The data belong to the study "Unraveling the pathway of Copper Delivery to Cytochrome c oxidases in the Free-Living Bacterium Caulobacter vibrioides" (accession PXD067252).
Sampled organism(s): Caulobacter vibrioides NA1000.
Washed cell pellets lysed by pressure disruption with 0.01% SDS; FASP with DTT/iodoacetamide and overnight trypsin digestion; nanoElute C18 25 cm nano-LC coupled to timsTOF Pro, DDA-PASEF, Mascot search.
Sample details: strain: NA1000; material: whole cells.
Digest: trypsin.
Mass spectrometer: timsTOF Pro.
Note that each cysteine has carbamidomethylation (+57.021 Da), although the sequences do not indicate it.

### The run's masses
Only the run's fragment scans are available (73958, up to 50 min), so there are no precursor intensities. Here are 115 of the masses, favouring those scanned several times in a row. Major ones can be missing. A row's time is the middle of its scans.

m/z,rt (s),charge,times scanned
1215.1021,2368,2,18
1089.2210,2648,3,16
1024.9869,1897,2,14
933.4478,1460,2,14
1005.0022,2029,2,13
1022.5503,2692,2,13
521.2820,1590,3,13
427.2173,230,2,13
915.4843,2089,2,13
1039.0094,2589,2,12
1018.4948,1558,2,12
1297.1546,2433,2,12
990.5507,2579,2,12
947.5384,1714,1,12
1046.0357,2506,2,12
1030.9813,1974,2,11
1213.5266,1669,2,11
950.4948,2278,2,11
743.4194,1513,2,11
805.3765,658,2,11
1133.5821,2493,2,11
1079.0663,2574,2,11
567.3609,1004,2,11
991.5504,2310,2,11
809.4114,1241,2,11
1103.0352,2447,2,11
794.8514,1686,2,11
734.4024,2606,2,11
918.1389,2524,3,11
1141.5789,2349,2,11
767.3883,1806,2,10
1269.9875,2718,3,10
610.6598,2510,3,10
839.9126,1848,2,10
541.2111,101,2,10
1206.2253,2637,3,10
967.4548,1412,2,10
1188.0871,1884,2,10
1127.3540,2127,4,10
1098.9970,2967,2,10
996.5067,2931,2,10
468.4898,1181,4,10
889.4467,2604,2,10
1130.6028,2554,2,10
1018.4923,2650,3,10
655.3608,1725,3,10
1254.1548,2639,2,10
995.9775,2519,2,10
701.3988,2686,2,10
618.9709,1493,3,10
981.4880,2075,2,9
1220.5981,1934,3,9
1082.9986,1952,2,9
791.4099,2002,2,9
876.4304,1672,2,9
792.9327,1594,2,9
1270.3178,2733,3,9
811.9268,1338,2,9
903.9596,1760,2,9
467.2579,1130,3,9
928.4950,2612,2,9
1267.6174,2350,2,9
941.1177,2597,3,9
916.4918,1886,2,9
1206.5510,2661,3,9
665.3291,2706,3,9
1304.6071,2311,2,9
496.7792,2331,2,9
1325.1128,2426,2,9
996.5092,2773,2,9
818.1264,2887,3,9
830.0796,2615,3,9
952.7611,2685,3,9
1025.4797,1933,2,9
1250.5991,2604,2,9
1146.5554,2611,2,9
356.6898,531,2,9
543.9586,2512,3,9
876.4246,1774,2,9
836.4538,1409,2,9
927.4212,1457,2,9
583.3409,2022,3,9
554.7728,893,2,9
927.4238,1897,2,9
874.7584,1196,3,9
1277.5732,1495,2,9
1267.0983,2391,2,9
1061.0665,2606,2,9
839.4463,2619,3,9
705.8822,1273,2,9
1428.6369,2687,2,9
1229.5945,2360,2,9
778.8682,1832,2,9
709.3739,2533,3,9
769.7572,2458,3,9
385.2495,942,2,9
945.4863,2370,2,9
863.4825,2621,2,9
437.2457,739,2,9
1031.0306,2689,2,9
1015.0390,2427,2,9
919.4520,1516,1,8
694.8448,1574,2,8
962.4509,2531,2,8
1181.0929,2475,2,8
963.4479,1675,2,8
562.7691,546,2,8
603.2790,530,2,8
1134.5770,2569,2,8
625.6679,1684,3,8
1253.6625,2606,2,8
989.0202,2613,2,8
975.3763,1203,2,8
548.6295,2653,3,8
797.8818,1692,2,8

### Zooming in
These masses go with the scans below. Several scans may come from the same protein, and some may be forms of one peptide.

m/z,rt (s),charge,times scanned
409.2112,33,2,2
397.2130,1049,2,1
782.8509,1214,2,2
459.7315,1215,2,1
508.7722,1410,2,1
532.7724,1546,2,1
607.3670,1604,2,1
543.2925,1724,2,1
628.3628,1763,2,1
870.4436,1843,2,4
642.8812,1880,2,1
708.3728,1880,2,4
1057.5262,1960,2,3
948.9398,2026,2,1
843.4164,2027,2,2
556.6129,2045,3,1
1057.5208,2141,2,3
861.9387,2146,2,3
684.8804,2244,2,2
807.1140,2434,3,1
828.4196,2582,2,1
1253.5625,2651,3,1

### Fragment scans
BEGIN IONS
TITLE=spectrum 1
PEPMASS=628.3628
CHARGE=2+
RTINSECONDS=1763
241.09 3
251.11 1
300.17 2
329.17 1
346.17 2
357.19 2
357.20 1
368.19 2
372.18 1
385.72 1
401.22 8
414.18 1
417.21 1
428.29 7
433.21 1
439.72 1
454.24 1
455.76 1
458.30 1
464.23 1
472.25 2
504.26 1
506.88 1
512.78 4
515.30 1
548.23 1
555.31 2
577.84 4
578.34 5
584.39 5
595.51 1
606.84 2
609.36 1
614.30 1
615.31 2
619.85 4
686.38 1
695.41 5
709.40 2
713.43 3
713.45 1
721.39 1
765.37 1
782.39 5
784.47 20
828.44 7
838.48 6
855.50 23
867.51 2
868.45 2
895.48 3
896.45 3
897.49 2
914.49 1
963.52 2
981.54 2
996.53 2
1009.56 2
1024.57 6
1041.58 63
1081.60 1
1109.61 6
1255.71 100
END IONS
Call: TLWAAERPAIK 99%
Fragment matches:
428.29 y4
584.39 y5
713.43 y6
784.47 y7
855.50 y8
1041.58 y9
577.84 y10^2
401.22 b3
472.25 b4
828.44 b7
996.53 b9
1109.61 b10
555.31 b10^2
695.41 y6-H2O
838.48 y8-NH3
1024.57 y9-NH3
512.78 y9-NH3^2
454.24 b4-H2O
619.85 precursor-NH3^2
1255.71 precursor
300.17 LW internal
357.19 AER internal
578.34 y10^2 M+1

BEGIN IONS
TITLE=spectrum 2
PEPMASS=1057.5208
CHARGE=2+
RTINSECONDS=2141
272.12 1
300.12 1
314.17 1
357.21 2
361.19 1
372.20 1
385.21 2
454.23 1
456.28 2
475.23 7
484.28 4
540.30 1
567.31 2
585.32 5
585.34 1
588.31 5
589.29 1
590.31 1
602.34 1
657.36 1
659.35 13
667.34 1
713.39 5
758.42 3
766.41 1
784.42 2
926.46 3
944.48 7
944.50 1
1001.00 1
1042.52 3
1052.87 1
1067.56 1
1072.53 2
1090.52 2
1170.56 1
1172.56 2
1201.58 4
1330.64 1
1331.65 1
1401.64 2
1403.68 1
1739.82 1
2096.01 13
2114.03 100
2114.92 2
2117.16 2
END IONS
Call: LEAAVTQAEQ[Deamidated]QGEVALNDAR 95%
Fragment matches:
361.19 y3
475.23 y4
588.31 y5
659.35 y6
758.42 y7
944.48 y9
1072.53 y10
1201.58 y11
1330.64 y12
1401.64 y13
1001.00 y19^2
314.17 b3
385.21 b4
484.28 b5
585.32 b6
713.39 b7
784.42 b8
1042.52 b10
1170.56 b11
926.46 y9-H2O
567.31 b6-H2O
766.41 b8-H2O
357.21 a4
2114.03 precursor

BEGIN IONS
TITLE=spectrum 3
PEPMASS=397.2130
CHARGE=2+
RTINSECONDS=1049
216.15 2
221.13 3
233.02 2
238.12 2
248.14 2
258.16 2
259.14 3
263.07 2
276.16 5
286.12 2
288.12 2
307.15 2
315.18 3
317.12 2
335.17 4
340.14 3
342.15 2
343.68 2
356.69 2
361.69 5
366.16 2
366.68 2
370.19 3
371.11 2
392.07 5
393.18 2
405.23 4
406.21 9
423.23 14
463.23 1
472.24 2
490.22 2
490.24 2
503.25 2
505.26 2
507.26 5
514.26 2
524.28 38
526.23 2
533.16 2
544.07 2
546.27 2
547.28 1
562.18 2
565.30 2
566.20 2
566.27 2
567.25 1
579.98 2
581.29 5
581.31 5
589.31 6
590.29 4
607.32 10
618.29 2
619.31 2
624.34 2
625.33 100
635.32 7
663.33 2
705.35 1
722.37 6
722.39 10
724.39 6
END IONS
Call: APTTFTR 99%
Fragment matches:
276.16 y2
423.23 y3
524.28 y4
625.33 y5
722.39 y6
361.69 y6^2
619.31 b6
258.16 y2-H2O
259.14 y2-NH3
405.23 y3-H2O
406.21 y3-NH3
507.26 y4-NH3
607.32 y5-H2O
705.35 y6-NH3

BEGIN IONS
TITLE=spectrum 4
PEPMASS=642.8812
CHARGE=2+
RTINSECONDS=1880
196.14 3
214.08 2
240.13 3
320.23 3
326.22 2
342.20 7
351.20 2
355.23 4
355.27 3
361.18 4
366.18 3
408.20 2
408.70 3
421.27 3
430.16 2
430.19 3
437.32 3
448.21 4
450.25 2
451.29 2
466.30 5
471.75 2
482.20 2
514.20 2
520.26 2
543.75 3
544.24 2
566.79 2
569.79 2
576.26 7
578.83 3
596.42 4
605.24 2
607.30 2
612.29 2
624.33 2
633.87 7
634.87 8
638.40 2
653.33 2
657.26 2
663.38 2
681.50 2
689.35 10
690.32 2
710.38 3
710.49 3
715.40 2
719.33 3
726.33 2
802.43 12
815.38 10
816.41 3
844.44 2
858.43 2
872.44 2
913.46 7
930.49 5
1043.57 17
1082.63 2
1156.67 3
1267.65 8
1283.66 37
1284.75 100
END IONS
Call: KILQILQEDGK 99%
Fragment matches:
448.21 y4
576.26 y5
689.35 y6
802.43 y7
930.49 y8
1043.57 y9
1156.67 y10
578.83 y10^2
355.27 b3
596.42 b5
430.19 y4-H2O
913.46 y8-NH3
466.30 b4-NH3
633.87 precursor-H2O^2
1284.75 precursor
355.23 ILQ internal

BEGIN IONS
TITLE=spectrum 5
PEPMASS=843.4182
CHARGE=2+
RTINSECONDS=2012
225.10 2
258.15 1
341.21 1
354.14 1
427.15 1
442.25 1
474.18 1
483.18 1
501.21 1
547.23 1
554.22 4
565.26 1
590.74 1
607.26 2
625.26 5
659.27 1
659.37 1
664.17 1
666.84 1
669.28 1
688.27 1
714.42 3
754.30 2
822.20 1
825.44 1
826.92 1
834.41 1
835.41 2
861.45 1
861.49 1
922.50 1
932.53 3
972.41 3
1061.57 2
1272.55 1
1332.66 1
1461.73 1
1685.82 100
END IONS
Call: HSEEAAEAFQQAVLR 99%
Fragment matches:
714.42 y6
861.49 y7
932.53 y8
1061.57 y9
1461.73 y13
225.10 b2
354.14 b3
483.18 b4
554.22 b5
625.26 b6
754.30 b7
972.41 b9
834.41 precursor-H2O^2
1685.82 precursor

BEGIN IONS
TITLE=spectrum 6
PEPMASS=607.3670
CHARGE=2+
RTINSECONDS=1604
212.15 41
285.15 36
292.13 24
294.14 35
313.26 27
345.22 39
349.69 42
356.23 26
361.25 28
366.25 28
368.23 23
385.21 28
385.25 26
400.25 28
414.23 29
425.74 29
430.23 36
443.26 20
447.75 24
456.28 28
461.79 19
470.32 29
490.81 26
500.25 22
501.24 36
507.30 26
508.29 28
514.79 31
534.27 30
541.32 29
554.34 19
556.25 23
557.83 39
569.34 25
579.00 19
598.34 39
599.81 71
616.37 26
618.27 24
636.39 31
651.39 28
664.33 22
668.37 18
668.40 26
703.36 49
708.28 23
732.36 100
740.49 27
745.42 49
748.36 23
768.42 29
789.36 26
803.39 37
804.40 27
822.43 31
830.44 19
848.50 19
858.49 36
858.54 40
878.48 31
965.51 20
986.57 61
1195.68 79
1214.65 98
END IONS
Call: VKQLEASGLIR 90%
Fragment matches:
616.37 y6
745.42 y7
858.49 y8
986.57 y9
557.83 y10^2
356.23 b3

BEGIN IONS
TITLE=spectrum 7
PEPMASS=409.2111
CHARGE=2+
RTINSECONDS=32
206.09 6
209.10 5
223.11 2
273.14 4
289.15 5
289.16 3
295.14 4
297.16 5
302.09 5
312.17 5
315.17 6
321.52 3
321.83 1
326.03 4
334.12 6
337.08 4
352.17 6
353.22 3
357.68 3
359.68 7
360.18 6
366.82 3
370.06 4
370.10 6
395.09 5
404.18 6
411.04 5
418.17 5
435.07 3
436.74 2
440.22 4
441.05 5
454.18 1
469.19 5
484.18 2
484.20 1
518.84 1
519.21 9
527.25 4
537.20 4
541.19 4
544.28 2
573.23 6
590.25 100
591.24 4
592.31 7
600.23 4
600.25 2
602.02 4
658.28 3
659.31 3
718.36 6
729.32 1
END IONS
Call: VKADDNR 99%
Fragment matches:
289.16 y2
404.18 y3
519.21 y4
590.25 y5
718.36 y6
359.68 y6^2
573.23 y5-NH3
315.17 KAD internal

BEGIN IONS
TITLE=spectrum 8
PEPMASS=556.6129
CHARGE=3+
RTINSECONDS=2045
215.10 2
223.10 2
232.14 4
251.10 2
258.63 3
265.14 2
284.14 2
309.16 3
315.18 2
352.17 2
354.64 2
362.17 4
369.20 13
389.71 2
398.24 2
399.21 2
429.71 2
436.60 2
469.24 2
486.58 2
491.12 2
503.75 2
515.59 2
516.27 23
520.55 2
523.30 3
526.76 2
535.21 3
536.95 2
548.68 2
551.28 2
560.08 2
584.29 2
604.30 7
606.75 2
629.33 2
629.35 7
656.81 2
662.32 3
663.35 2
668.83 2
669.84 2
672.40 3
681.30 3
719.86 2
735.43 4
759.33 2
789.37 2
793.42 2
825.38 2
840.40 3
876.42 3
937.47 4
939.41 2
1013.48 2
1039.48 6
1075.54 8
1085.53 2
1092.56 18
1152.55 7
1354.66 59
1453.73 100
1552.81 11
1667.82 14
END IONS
Call: DVVFDRGSYIFHGR 99%
Fragment matches:
232.14 y2
369.20 y3
516.27 y4
629.35 y5
315.18 y5^2
1092.56 y9
604.30 y10^2
1354.66 y11
1453.73 y12
1552.81 y13
215.10 b2
876.42 b8
1039.48 b9
1152.55 b10
352.17 y3-NH3
1075.54 y9-NH3
668.83 y11-H2O^2
429.71 b8-H2O^2
1667.82 precursor
223.10 SY-CO internal
251.10 SY internal
362.17 VFD internal

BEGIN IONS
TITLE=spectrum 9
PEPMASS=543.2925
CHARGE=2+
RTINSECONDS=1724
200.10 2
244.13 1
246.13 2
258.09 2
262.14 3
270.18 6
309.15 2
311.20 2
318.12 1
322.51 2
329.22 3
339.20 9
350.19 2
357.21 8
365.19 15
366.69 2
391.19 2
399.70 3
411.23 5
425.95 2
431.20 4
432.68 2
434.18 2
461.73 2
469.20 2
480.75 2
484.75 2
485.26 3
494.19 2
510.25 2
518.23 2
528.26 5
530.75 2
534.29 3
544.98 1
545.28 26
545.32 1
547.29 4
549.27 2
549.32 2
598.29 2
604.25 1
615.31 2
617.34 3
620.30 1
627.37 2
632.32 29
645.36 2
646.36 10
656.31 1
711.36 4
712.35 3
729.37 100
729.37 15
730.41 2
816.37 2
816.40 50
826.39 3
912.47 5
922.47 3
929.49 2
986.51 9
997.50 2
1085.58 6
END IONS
Call: VGLSPSPCLR 99%
Fragment matches:
545.28 y4
632.32 y5
729.37 y6
365.19 y6^2
816.40 y7
929.49 y8
986.51 y9
270.18 b3
357.21 b4
431.20 y3-NH3
528.26 y4-NH3
711.36 y6-H2O
712.35 y6-NH3
399.70 y7-H2O^2
912.47 y8-NH3
484.75 y9-H2O^2
339.20 b4-H2O
329.22 a4
534.29 precursor-H2O^2
1085.58 precursor

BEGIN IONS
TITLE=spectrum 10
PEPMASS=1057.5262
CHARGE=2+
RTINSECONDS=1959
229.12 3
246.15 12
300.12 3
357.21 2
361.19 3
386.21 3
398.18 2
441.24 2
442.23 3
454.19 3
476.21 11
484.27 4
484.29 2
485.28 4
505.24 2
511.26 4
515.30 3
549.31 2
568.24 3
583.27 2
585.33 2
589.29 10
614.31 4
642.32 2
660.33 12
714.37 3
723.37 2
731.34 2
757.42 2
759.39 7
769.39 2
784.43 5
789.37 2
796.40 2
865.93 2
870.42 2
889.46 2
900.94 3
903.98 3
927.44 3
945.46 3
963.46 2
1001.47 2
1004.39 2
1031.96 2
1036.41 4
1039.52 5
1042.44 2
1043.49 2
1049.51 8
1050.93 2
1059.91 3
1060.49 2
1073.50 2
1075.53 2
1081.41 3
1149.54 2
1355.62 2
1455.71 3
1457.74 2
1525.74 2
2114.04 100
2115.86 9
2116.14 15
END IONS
The same precursor as scan 2, but 3 min earlier. A modification may sit on another residue here, which would move the fragments between the two sites. Recurring here: scan 2's b5, b6 and b8.
Call: LEAAVTQAEQQGEVALN[Deamidated]DAR 95%
Fragment matches:
246.15 y2
476.21 y4
589.29 y5
660.33 y6
759.39 y7
945.46 y9
1073.50 y10
900.94 y17^2
484.27 b5
585.33 b6
784.43 b8
1355.62 b13
1525.74 b15
229.12 y2-NH3
642.32 y6-H2O
870.42 y8-H2O
927.44 y9-H2O
2114.04 precursor

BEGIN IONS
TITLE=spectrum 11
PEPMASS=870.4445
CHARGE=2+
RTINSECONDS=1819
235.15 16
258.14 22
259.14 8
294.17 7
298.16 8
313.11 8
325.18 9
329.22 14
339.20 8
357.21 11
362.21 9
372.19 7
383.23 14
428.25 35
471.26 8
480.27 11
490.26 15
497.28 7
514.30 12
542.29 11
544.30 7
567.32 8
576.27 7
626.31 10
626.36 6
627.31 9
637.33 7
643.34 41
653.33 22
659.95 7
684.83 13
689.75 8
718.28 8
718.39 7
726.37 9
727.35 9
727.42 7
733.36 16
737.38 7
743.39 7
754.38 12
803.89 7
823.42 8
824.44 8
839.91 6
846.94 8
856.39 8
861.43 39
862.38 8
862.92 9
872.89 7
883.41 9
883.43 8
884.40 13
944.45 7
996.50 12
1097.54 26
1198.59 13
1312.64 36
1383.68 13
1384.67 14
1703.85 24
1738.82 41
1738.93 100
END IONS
Call: SGIVANTTLETYQQSK 99%
Fragment matches:
362.21 y3
490.26 y4
653.33 y5
754.38 y6
883.41 y7
996.50 y8
1097.54 y9
1198.59 y10
1312.64 y11
1383.68 y12
258.14 b3
357.21 b4
428.25 b5
542.29 b6
643.34 b7
733.36 y13-NH3^2
339.20 b4-H2O
626.31 b7-NH3
726.37 b8-H2O
727.35 b8-NH3
514.30 a6
861.43 precursor-H2O^2
1384.67 y12 M+1

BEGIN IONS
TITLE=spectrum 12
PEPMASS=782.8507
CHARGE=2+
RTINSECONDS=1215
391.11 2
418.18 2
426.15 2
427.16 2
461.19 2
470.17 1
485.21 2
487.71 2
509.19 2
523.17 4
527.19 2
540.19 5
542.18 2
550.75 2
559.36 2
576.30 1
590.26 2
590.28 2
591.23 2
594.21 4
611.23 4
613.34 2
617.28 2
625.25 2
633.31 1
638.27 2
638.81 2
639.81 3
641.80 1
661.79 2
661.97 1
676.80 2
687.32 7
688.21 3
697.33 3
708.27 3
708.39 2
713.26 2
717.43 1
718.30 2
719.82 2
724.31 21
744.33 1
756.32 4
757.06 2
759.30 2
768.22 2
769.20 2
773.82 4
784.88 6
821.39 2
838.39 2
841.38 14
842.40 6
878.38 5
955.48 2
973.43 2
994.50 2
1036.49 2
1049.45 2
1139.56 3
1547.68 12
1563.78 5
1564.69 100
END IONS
Call: CQHNALPGPPCDAK 99%
Fragment matches:
590.26 y5
687.32 y6
744.33 y7
841.38 y8
1139.56 y11
638.81 y12^2
426.15 b3
540.19 b4
611.23 b5
724.31 b6
821.39 b7
878.38 b8
523.17 b4-NH3
594.21 b5-NH3
1564.69 precursor

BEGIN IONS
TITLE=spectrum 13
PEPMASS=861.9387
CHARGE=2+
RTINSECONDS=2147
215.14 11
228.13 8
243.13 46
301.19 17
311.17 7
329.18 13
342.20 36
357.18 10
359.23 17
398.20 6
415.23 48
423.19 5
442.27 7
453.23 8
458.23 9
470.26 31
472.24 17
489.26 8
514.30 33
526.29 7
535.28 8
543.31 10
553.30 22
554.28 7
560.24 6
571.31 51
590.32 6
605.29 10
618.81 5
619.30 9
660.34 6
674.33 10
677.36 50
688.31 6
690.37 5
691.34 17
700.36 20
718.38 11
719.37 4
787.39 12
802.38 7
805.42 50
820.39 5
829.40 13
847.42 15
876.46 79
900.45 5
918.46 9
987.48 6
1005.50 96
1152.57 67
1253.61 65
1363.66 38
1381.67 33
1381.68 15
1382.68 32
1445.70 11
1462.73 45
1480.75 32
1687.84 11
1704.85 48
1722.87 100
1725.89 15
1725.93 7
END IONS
Call: LEVQTFEAQYVNGPK 99%
Fragment matches:
301.19 y3
415.23 y4
514.30 y5
677.36 y6
805.42 y7
876.46 y8
1005.50 y9
1152.57 y10
1253.61 y11
1381.67 y12
691.34 y12^2
1480.75 y13
243.13 b2
342.20 b3
470.26 b4
571.31 b5
718.38 b6
847.42 b7
918.46 b8
398.20 y4-NH3
660.34 y6-NH3
1363.66 y12-H2O
1462.73 y13-H2O
453.23 b4-NH3
553.30 b5-H2O
554.28 b5-NH3
700.36 b6-H2O
829.40 b7-H2O
900.45 b8-H2O
215.14 a2
442.27 a4
543.31 a5
1722.87 precursor
228.13 VQ internal
311.17 VQT-H2O internal
329.18 VQT internal
357.18 EVQ internal
1382.68 y12 M+1

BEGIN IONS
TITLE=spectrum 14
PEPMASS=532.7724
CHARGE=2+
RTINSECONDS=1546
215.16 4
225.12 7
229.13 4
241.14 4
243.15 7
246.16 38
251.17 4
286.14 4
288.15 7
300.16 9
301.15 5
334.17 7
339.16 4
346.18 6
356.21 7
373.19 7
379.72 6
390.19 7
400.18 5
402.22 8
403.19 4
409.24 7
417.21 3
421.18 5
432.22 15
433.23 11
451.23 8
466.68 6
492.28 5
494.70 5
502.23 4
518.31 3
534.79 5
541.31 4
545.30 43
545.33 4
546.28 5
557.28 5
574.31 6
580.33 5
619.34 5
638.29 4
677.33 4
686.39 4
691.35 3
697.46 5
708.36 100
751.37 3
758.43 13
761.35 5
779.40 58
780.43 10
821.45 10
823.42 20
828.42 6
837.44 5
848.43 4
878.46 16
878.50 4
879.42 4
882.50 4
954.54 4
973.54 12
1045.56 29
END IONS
Call: GEVAYIADAR 99%
Fragment matches:
246.16 y2
432.22 y4
545.30 y5
708.36 y6
779.40 y7
878.46 y8
286.14 b3
229.13 y2-NH3
691.35 y6-NH3
502.23 b5-H2O
300.16 EVA internal

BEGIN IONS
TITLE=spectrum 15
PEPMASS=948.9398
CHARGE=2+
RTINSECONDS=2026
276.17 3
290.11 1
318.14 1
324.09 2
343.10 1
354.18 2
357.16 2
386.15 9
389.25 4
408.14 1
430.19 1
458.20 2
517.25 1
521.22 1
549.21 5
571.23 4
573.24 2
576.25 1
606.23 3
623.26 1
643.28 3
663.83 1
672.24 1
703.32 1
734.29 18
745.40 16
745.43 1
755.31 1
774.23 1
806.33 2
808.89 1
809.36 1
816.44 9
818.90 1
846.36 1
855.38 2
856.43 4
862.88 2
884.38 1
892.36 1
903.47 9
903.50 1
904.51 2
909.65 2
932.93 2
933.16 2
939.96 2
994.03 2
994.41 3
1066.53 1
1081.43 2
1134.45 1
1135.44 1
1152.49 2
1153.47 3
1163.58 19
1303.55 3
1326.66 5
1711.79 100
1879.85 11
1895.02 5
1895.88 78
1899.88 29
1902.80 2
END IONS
Call: GQPAGCYPYSAPMQITR 99%
Fragment matches:
276.17 y2
389.25 y3
745.40 y6
816.44 y7
903.47 y8
1066.53 y9
1163.58 y10
1326.66 y11
663.83 y11^2
1711.79 y15
354.18 b4
571.23 b6
734.29 b7
994.41 b9
1081.43 b10
1152.49 b11
1134.45 b11-H2O
1135.44 b11-NH3
357.16 PMQ internal
386.15 PAGC internal
549.21 PAGCY internal

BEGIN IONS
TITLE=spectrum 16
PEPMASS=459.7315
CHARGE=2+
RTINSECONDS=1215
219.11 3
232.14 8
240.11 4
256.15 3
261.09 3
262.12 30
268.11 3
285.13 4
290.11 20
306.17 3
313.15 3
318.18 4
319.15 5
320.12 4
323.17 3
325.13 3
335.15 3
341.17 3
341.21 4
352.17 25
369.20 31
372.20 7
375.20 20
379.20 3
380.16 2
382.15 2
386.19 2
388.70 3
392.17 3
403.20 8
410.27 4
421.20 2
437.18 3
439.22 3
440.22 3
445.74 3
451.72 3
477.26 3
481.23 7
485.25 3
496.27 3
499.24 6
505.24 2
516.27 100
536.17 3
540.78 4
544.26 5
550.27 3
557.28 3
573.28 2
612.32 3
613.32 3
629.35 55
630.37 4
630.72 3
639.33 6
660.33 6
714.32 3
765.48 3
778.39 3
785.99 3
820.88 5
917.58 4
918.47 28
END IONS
Call: no peptide assigned

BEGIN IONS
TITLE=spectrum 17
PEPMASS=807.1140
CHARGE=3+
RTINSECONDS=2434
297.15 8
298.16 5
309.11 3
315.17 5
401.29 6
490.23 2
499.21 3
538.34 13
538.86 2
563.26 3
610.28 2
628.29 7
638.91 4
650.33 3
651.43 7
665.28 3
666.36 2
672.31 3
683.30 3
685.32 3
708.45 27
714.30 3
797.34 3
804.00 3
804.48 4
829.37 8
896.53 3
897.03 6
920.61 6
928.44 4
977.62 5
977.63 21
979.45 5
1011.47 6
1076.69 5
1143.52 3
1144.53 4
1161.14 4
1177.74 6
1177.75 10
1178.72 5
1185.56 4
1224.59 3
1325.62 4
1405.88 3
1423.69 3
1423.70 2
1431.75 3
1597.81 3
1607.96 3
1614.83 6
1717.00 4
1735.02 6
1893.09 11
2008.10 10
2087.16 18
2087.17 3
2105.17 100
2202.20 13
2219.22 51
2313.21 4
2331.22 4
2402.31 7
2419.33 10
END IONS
Call: VTNPDTGQTTQVTVGLVGLHIIR 99%
Fragment matches:
401.29 y3
538.34 y4
651.43 y5
708.45 y6
920.61 y8
977.63 y9
1076.69 y10
538.86 y10^2
1177.74 y11
638.91 y12^2
804.00 y15^2
1735.02 y16
896.53 y17^2
1893.09 y18
2008.10 y19
2105.17 y20
2219.22 y21
315.17 b3
628.29 b6
685.32 b7
1143.52 b11
1717.00 y16-H2O
2087.16 y20-H2O
2202.20 y21-NH3
297.15 b3-H2O
610.28 b6-H2O
1224.59 b12-H2O
1325.62 b13-H2O
2419.33 precursor
499.21 PDTGQ internal
1144.53 b11 M+1

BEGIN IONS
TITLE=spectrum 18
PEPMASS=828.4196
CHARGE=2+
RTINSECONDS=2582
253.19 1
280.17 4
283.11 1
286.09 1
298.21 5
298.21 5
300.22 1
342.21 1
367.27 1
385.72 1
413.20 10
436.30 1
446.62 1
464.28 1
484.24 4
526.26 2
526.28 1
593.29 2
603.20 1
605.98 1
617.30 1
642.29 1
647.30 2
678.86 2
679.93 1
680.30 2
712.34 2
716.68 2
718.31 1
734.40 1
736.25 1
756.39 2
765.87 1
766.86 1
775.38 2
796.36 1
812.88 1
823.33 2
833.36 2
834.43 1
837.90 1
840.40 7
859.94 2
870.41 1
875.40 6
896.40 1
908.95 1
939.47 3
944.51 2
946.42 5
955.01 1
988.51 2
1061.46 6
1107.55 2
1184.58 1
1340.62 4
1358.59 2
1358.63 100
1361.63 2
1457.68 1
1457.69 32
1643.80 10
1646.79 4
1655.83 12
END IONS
Call: VVVPSLDAYADFTMK 99%
Fragment matches:
526.28 y4
712.34 y6
875.40 y7
946.42 y8
1061.46 y9
1358.63 y12
1457.69 y13
298.21 b3
944.51 b9
1340.62 y12-H2O
1655.83 precursor
413.20 PSLD internal
484.24 PSLDA internal
647.30 PSLDAY internal

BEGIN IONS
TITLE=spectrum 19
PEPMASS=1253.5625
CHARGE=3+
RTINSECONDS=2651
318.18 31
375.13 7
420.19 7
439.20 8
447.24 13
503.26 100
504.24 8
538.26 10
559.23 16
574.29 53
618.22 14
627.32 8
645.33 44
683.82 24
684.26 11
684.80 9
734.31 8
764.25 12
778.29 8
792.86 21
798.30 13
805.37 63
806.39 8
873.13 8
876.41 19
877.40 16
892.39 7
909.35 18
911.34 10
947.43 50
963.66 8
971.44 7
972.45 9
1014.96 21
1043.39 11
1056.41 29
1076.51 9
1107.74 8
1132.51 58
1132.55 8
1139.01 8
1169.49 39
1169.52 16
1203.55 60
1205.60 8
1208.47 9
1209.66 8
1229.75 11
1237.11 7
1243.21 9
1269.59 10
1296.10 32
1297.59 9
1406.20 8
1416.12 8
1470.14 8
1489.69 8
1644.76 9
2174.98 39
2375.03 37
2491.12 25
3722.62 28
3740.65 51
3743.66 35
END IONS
Call: MNQDEYQFITTNVFSGSDLTTYAGQAACAAGQNGK 90%
Fragment matches:
318.18 y3
503.26 y5
574.29 y6
645.33 y7
805.37 y8
876.41 y9
947.43 y10
1132.51 y12
1203.55 y13
683.82 y14^2
2174.98 y22
1489.69 y29^2
618.22 b5
909.35 b7
1056.41 b8
1169.49 b9
764.25 b6-NH3
2375.03 b21-H2O
420.19 YAGQ internal
439.20 YQF internal

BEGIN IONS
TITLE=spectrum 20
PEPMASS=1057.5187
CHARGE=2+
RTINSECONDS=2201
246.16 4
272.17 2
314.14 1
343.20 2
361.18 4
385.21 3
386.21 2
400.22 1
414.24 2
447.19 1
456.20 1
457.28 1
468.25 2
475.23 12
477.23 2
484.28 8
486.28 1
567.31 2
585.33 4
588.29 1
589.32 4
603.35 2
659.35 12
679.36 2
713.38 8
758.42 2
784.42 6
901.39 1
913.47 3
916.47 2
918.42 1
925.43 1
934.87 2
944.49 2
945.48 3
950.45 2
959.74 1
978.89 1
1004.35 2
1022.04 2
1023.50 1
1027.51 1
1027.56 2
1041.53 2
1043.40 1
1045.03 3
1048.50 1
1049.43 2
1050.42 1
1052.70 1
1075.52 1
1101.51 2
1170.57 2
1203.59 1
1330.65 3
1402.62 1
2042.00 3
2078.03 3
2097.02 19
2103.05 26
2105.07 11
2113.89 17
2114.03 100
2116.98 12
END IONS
The same precursor as scan 2. A modification may sit on another residue here, which would move the fragments between the two sites. The peaks in common include that scan's b8, b11, y3, y4, y6, y7, y9 and y12.
Call: LEAAVTQAEQQ[Deamidated]GEVALNDAR 85%; or LEAAVTQAEQ[Deamidated]QGEVALNDAR 15%
Fragment matches for the leading candidate:
246.16 y2
361.18 y3
475.23 y4
659.35 y6
758.42 y7
944.49 y9
1330.65 y12
385.21 b4
484.28 b5
585.33 b6
713.38 b7
784.42 b8
913.47 b9
1041.53 b10
1170.57 b11
567.31 b6-H2O
1023.50 b10-H2O
1048.50 precursor-H2O^2
2114.03 precursor
343.20 AAVT internal
400.22 AVTQ internal

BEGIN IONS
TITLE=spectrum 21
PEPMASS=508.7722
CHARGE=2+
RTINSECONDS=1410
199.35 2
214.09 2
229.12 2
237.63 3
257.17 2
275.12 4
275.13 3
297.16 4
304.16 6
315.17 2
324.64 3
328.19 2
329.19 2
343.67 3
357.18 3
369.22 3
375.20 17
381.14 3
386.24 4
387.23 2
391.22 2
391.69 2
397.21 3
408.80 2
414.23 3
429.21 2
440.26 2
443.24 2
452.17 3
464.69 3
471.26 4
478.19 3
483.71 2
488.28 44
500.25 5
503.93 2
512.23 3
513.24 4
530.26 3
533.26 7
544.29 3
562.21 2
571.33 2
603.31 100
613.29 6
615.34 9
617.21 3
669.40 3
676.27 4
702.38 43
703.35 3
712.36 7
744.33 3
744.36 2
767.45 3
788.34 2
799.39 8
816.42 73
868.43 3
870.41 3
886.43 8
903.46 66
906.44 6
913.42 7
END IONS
Call: ISNVDLAER 99%
Fragment matches:
304.16 y2
375.20 y3
488.28 y4
603.31 y5
702.38 y6
816.42 y7
903.46 y8
315.17 b3
414.23 b4
357.18 y3-H2O
471.26 y4-NH3
799.39 y7-NH3
886.43 y8-NH3
297.16 b3-H2O
512.23 b5-NH3
229.12 DL internal
328.19 VDL internal

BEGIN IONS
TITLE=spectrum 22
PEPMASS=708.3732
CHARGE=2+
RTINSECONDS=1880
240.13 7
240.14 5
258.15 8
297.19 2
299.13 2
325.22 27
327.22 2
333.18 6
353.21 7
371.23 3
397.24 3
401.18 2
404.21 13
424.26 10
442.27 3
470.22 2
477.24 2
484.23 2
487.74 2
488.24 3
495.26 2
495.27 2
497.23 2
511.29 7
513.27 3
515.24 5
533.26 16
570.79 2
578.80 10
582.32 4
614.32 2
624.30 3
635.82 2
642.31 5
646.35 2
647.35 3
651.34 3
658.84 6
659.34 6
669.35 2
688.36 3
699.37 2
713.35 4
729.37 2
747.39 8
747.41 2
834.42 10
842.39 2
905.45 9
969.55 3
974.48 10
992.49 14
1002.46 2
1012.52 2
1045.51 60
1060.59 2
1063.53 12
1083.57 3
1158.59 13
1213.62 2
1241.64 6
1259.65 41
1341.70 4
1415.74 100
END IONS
Call: GVTLAS[Dehydrated]ASTLEAEGK 80%
Fragment matches:
333.18 y3
404.21 y4
533.26 y5
646.35 y6
747.39 y7
834.42 y8
905.45 y9
974.48 y10
487.74 y10^2
1045.51 y11
1158.59 y12
1259.65 y13
258.15 b3
371.23 b4
442.27 b5
511.29 b6
582.32 b7
669.35 b8
1012.52 b11
1083.57 b12
515.24 y5-H2O
729.37 y7-H2O
570.79 y12-H2O^2
1241.64 y13-H2O
1341.70 y14-NH3
240.14 b3-H2O
353.21 b4-H2O
424.26 b5-H2O
651.34 b8-H2O
699.37 precursor-H2O^2
1415.74 precursor

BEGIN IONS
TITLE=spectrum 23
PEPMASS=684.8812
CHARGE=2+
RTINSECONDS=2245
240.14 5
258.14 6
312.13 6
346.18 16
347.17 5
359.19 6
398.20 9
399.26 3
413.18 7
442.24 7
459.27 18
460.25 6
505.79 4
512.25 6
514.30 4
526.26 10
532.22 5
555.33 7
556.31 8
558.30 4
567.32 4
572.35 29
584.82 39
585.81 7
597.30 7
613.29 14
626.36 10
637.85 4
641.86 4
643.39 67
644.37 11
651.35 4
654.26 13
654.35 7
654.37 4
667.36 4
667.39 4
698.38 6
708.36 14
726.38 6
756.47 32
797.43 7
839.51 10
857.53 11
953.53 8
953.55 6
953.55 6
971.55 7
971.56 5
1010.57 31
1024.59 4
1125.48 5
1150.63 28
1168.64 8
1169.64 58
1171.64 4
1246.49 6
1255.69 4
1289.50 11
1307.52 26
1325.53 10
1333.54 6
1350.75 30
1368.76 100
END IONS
Call: unassigned

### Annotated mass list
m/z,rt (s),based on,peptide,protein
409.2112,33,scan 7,VKADDNR,Membrane lipoprotein (A0A0H3CAD4)
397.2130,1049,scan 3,APTTFTR,Membrane lipoprotein (A0A0H3CAD4)
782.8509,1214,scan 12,CQHNALPGPPCDAK,Cytochrome c family protein (A0A0H3C5U3)
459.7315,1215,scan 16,unlabelled,-
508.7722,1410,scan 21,ISNVDLAER,AsnC-family transcriptional regulator (A0A0H3C9J5)
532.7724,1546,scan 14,GEVAYIADAR,Membrane lipoprotein (A0A0H3CAD4)
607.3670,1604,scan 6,VKQLEASGLIR,AsnC-family transcriptional regulator (A0A0H3C9J5)
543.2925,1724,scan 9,VGLSPSPCLR,AsnC-family transcriptional regulator (A0A0H3C9J5)
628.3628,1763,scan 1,TLWAAERPAIK,Cytochrome c family protein (A0A0H3C5U3)
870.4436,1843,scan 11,SGIVANTTLETYQQSK,Cytochrome c family protein (A0A0H3C5U3)
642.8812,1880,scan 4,KILQILQEDGK,AsnC-family transcriptional regulator (A0A0H3C9J5)
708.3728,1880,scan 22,GVTLAS[Dehydrated]ASTLEAEGK (uncertain),"rplR, if the peptide is right"
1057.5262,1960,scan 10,LEAAVTQAEQQGEVALN[Deamidated]DAR,-
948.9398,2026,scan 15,GQPAGCYPYSAPMQITR,Cytochrome c family protein (A0A0H3C5U3)
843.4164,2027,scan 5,HSEEAAEAFQQAVLR,AsnC-family transcriptional regulator (A0A0H3C9J5)
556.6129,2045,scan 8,DVVFDRGSYIFHGR,rplR
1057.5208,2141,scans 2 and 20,LEAAVTQAEQ[Deamidated]QGEVALNDAR,-
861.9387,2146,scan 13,LEVQTFEAQYVNGPK,Membrane lipoprotein (A0A0H3CAD4)
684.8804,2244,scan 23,unlabelled,-
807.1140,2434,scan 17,VTNPDTGQTTQVTVGLVGLHIIR,Cytochrome c family protein (A0A0H3C5U3)
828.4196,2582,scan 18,VVVPSLDAYADFTMK,AsnC-family transcriptional regulator (A0A0H3C9J5)
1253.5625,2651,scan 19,MNQDEYQFITTNVFSGSDLTTYAGQAACAAGQNGK,Cytochrome c family protein (A0A0H3C5U3)

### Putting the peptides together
- Scans 1, 11, 12, 15, 17 and 19: 6 peptides of Cytochrome c family protein (CCNA_00593, A0A0H3C5U3). These scans cover residues 136-146, 187-221, 281-303, 364-394 and 455-470 of its 527 residues.
- Scans 3, 7, 13 and 14: 4 peptides of Membrane lipoprotein (CCNA_02406, A0A0H3CAD4). These scans cover residues 64-70, 83-92, 133-147 and 178-184 of its 216 residues.
- Scans 4, 5, 6, 9, 18 and 21: 6 peptides of AsnC-family transcriptional regulator (CCNA_02618, A0A0H3C9J5). These scans cover residues 9-38, 40-50, 76-90 and 110-124 of its 156 residues.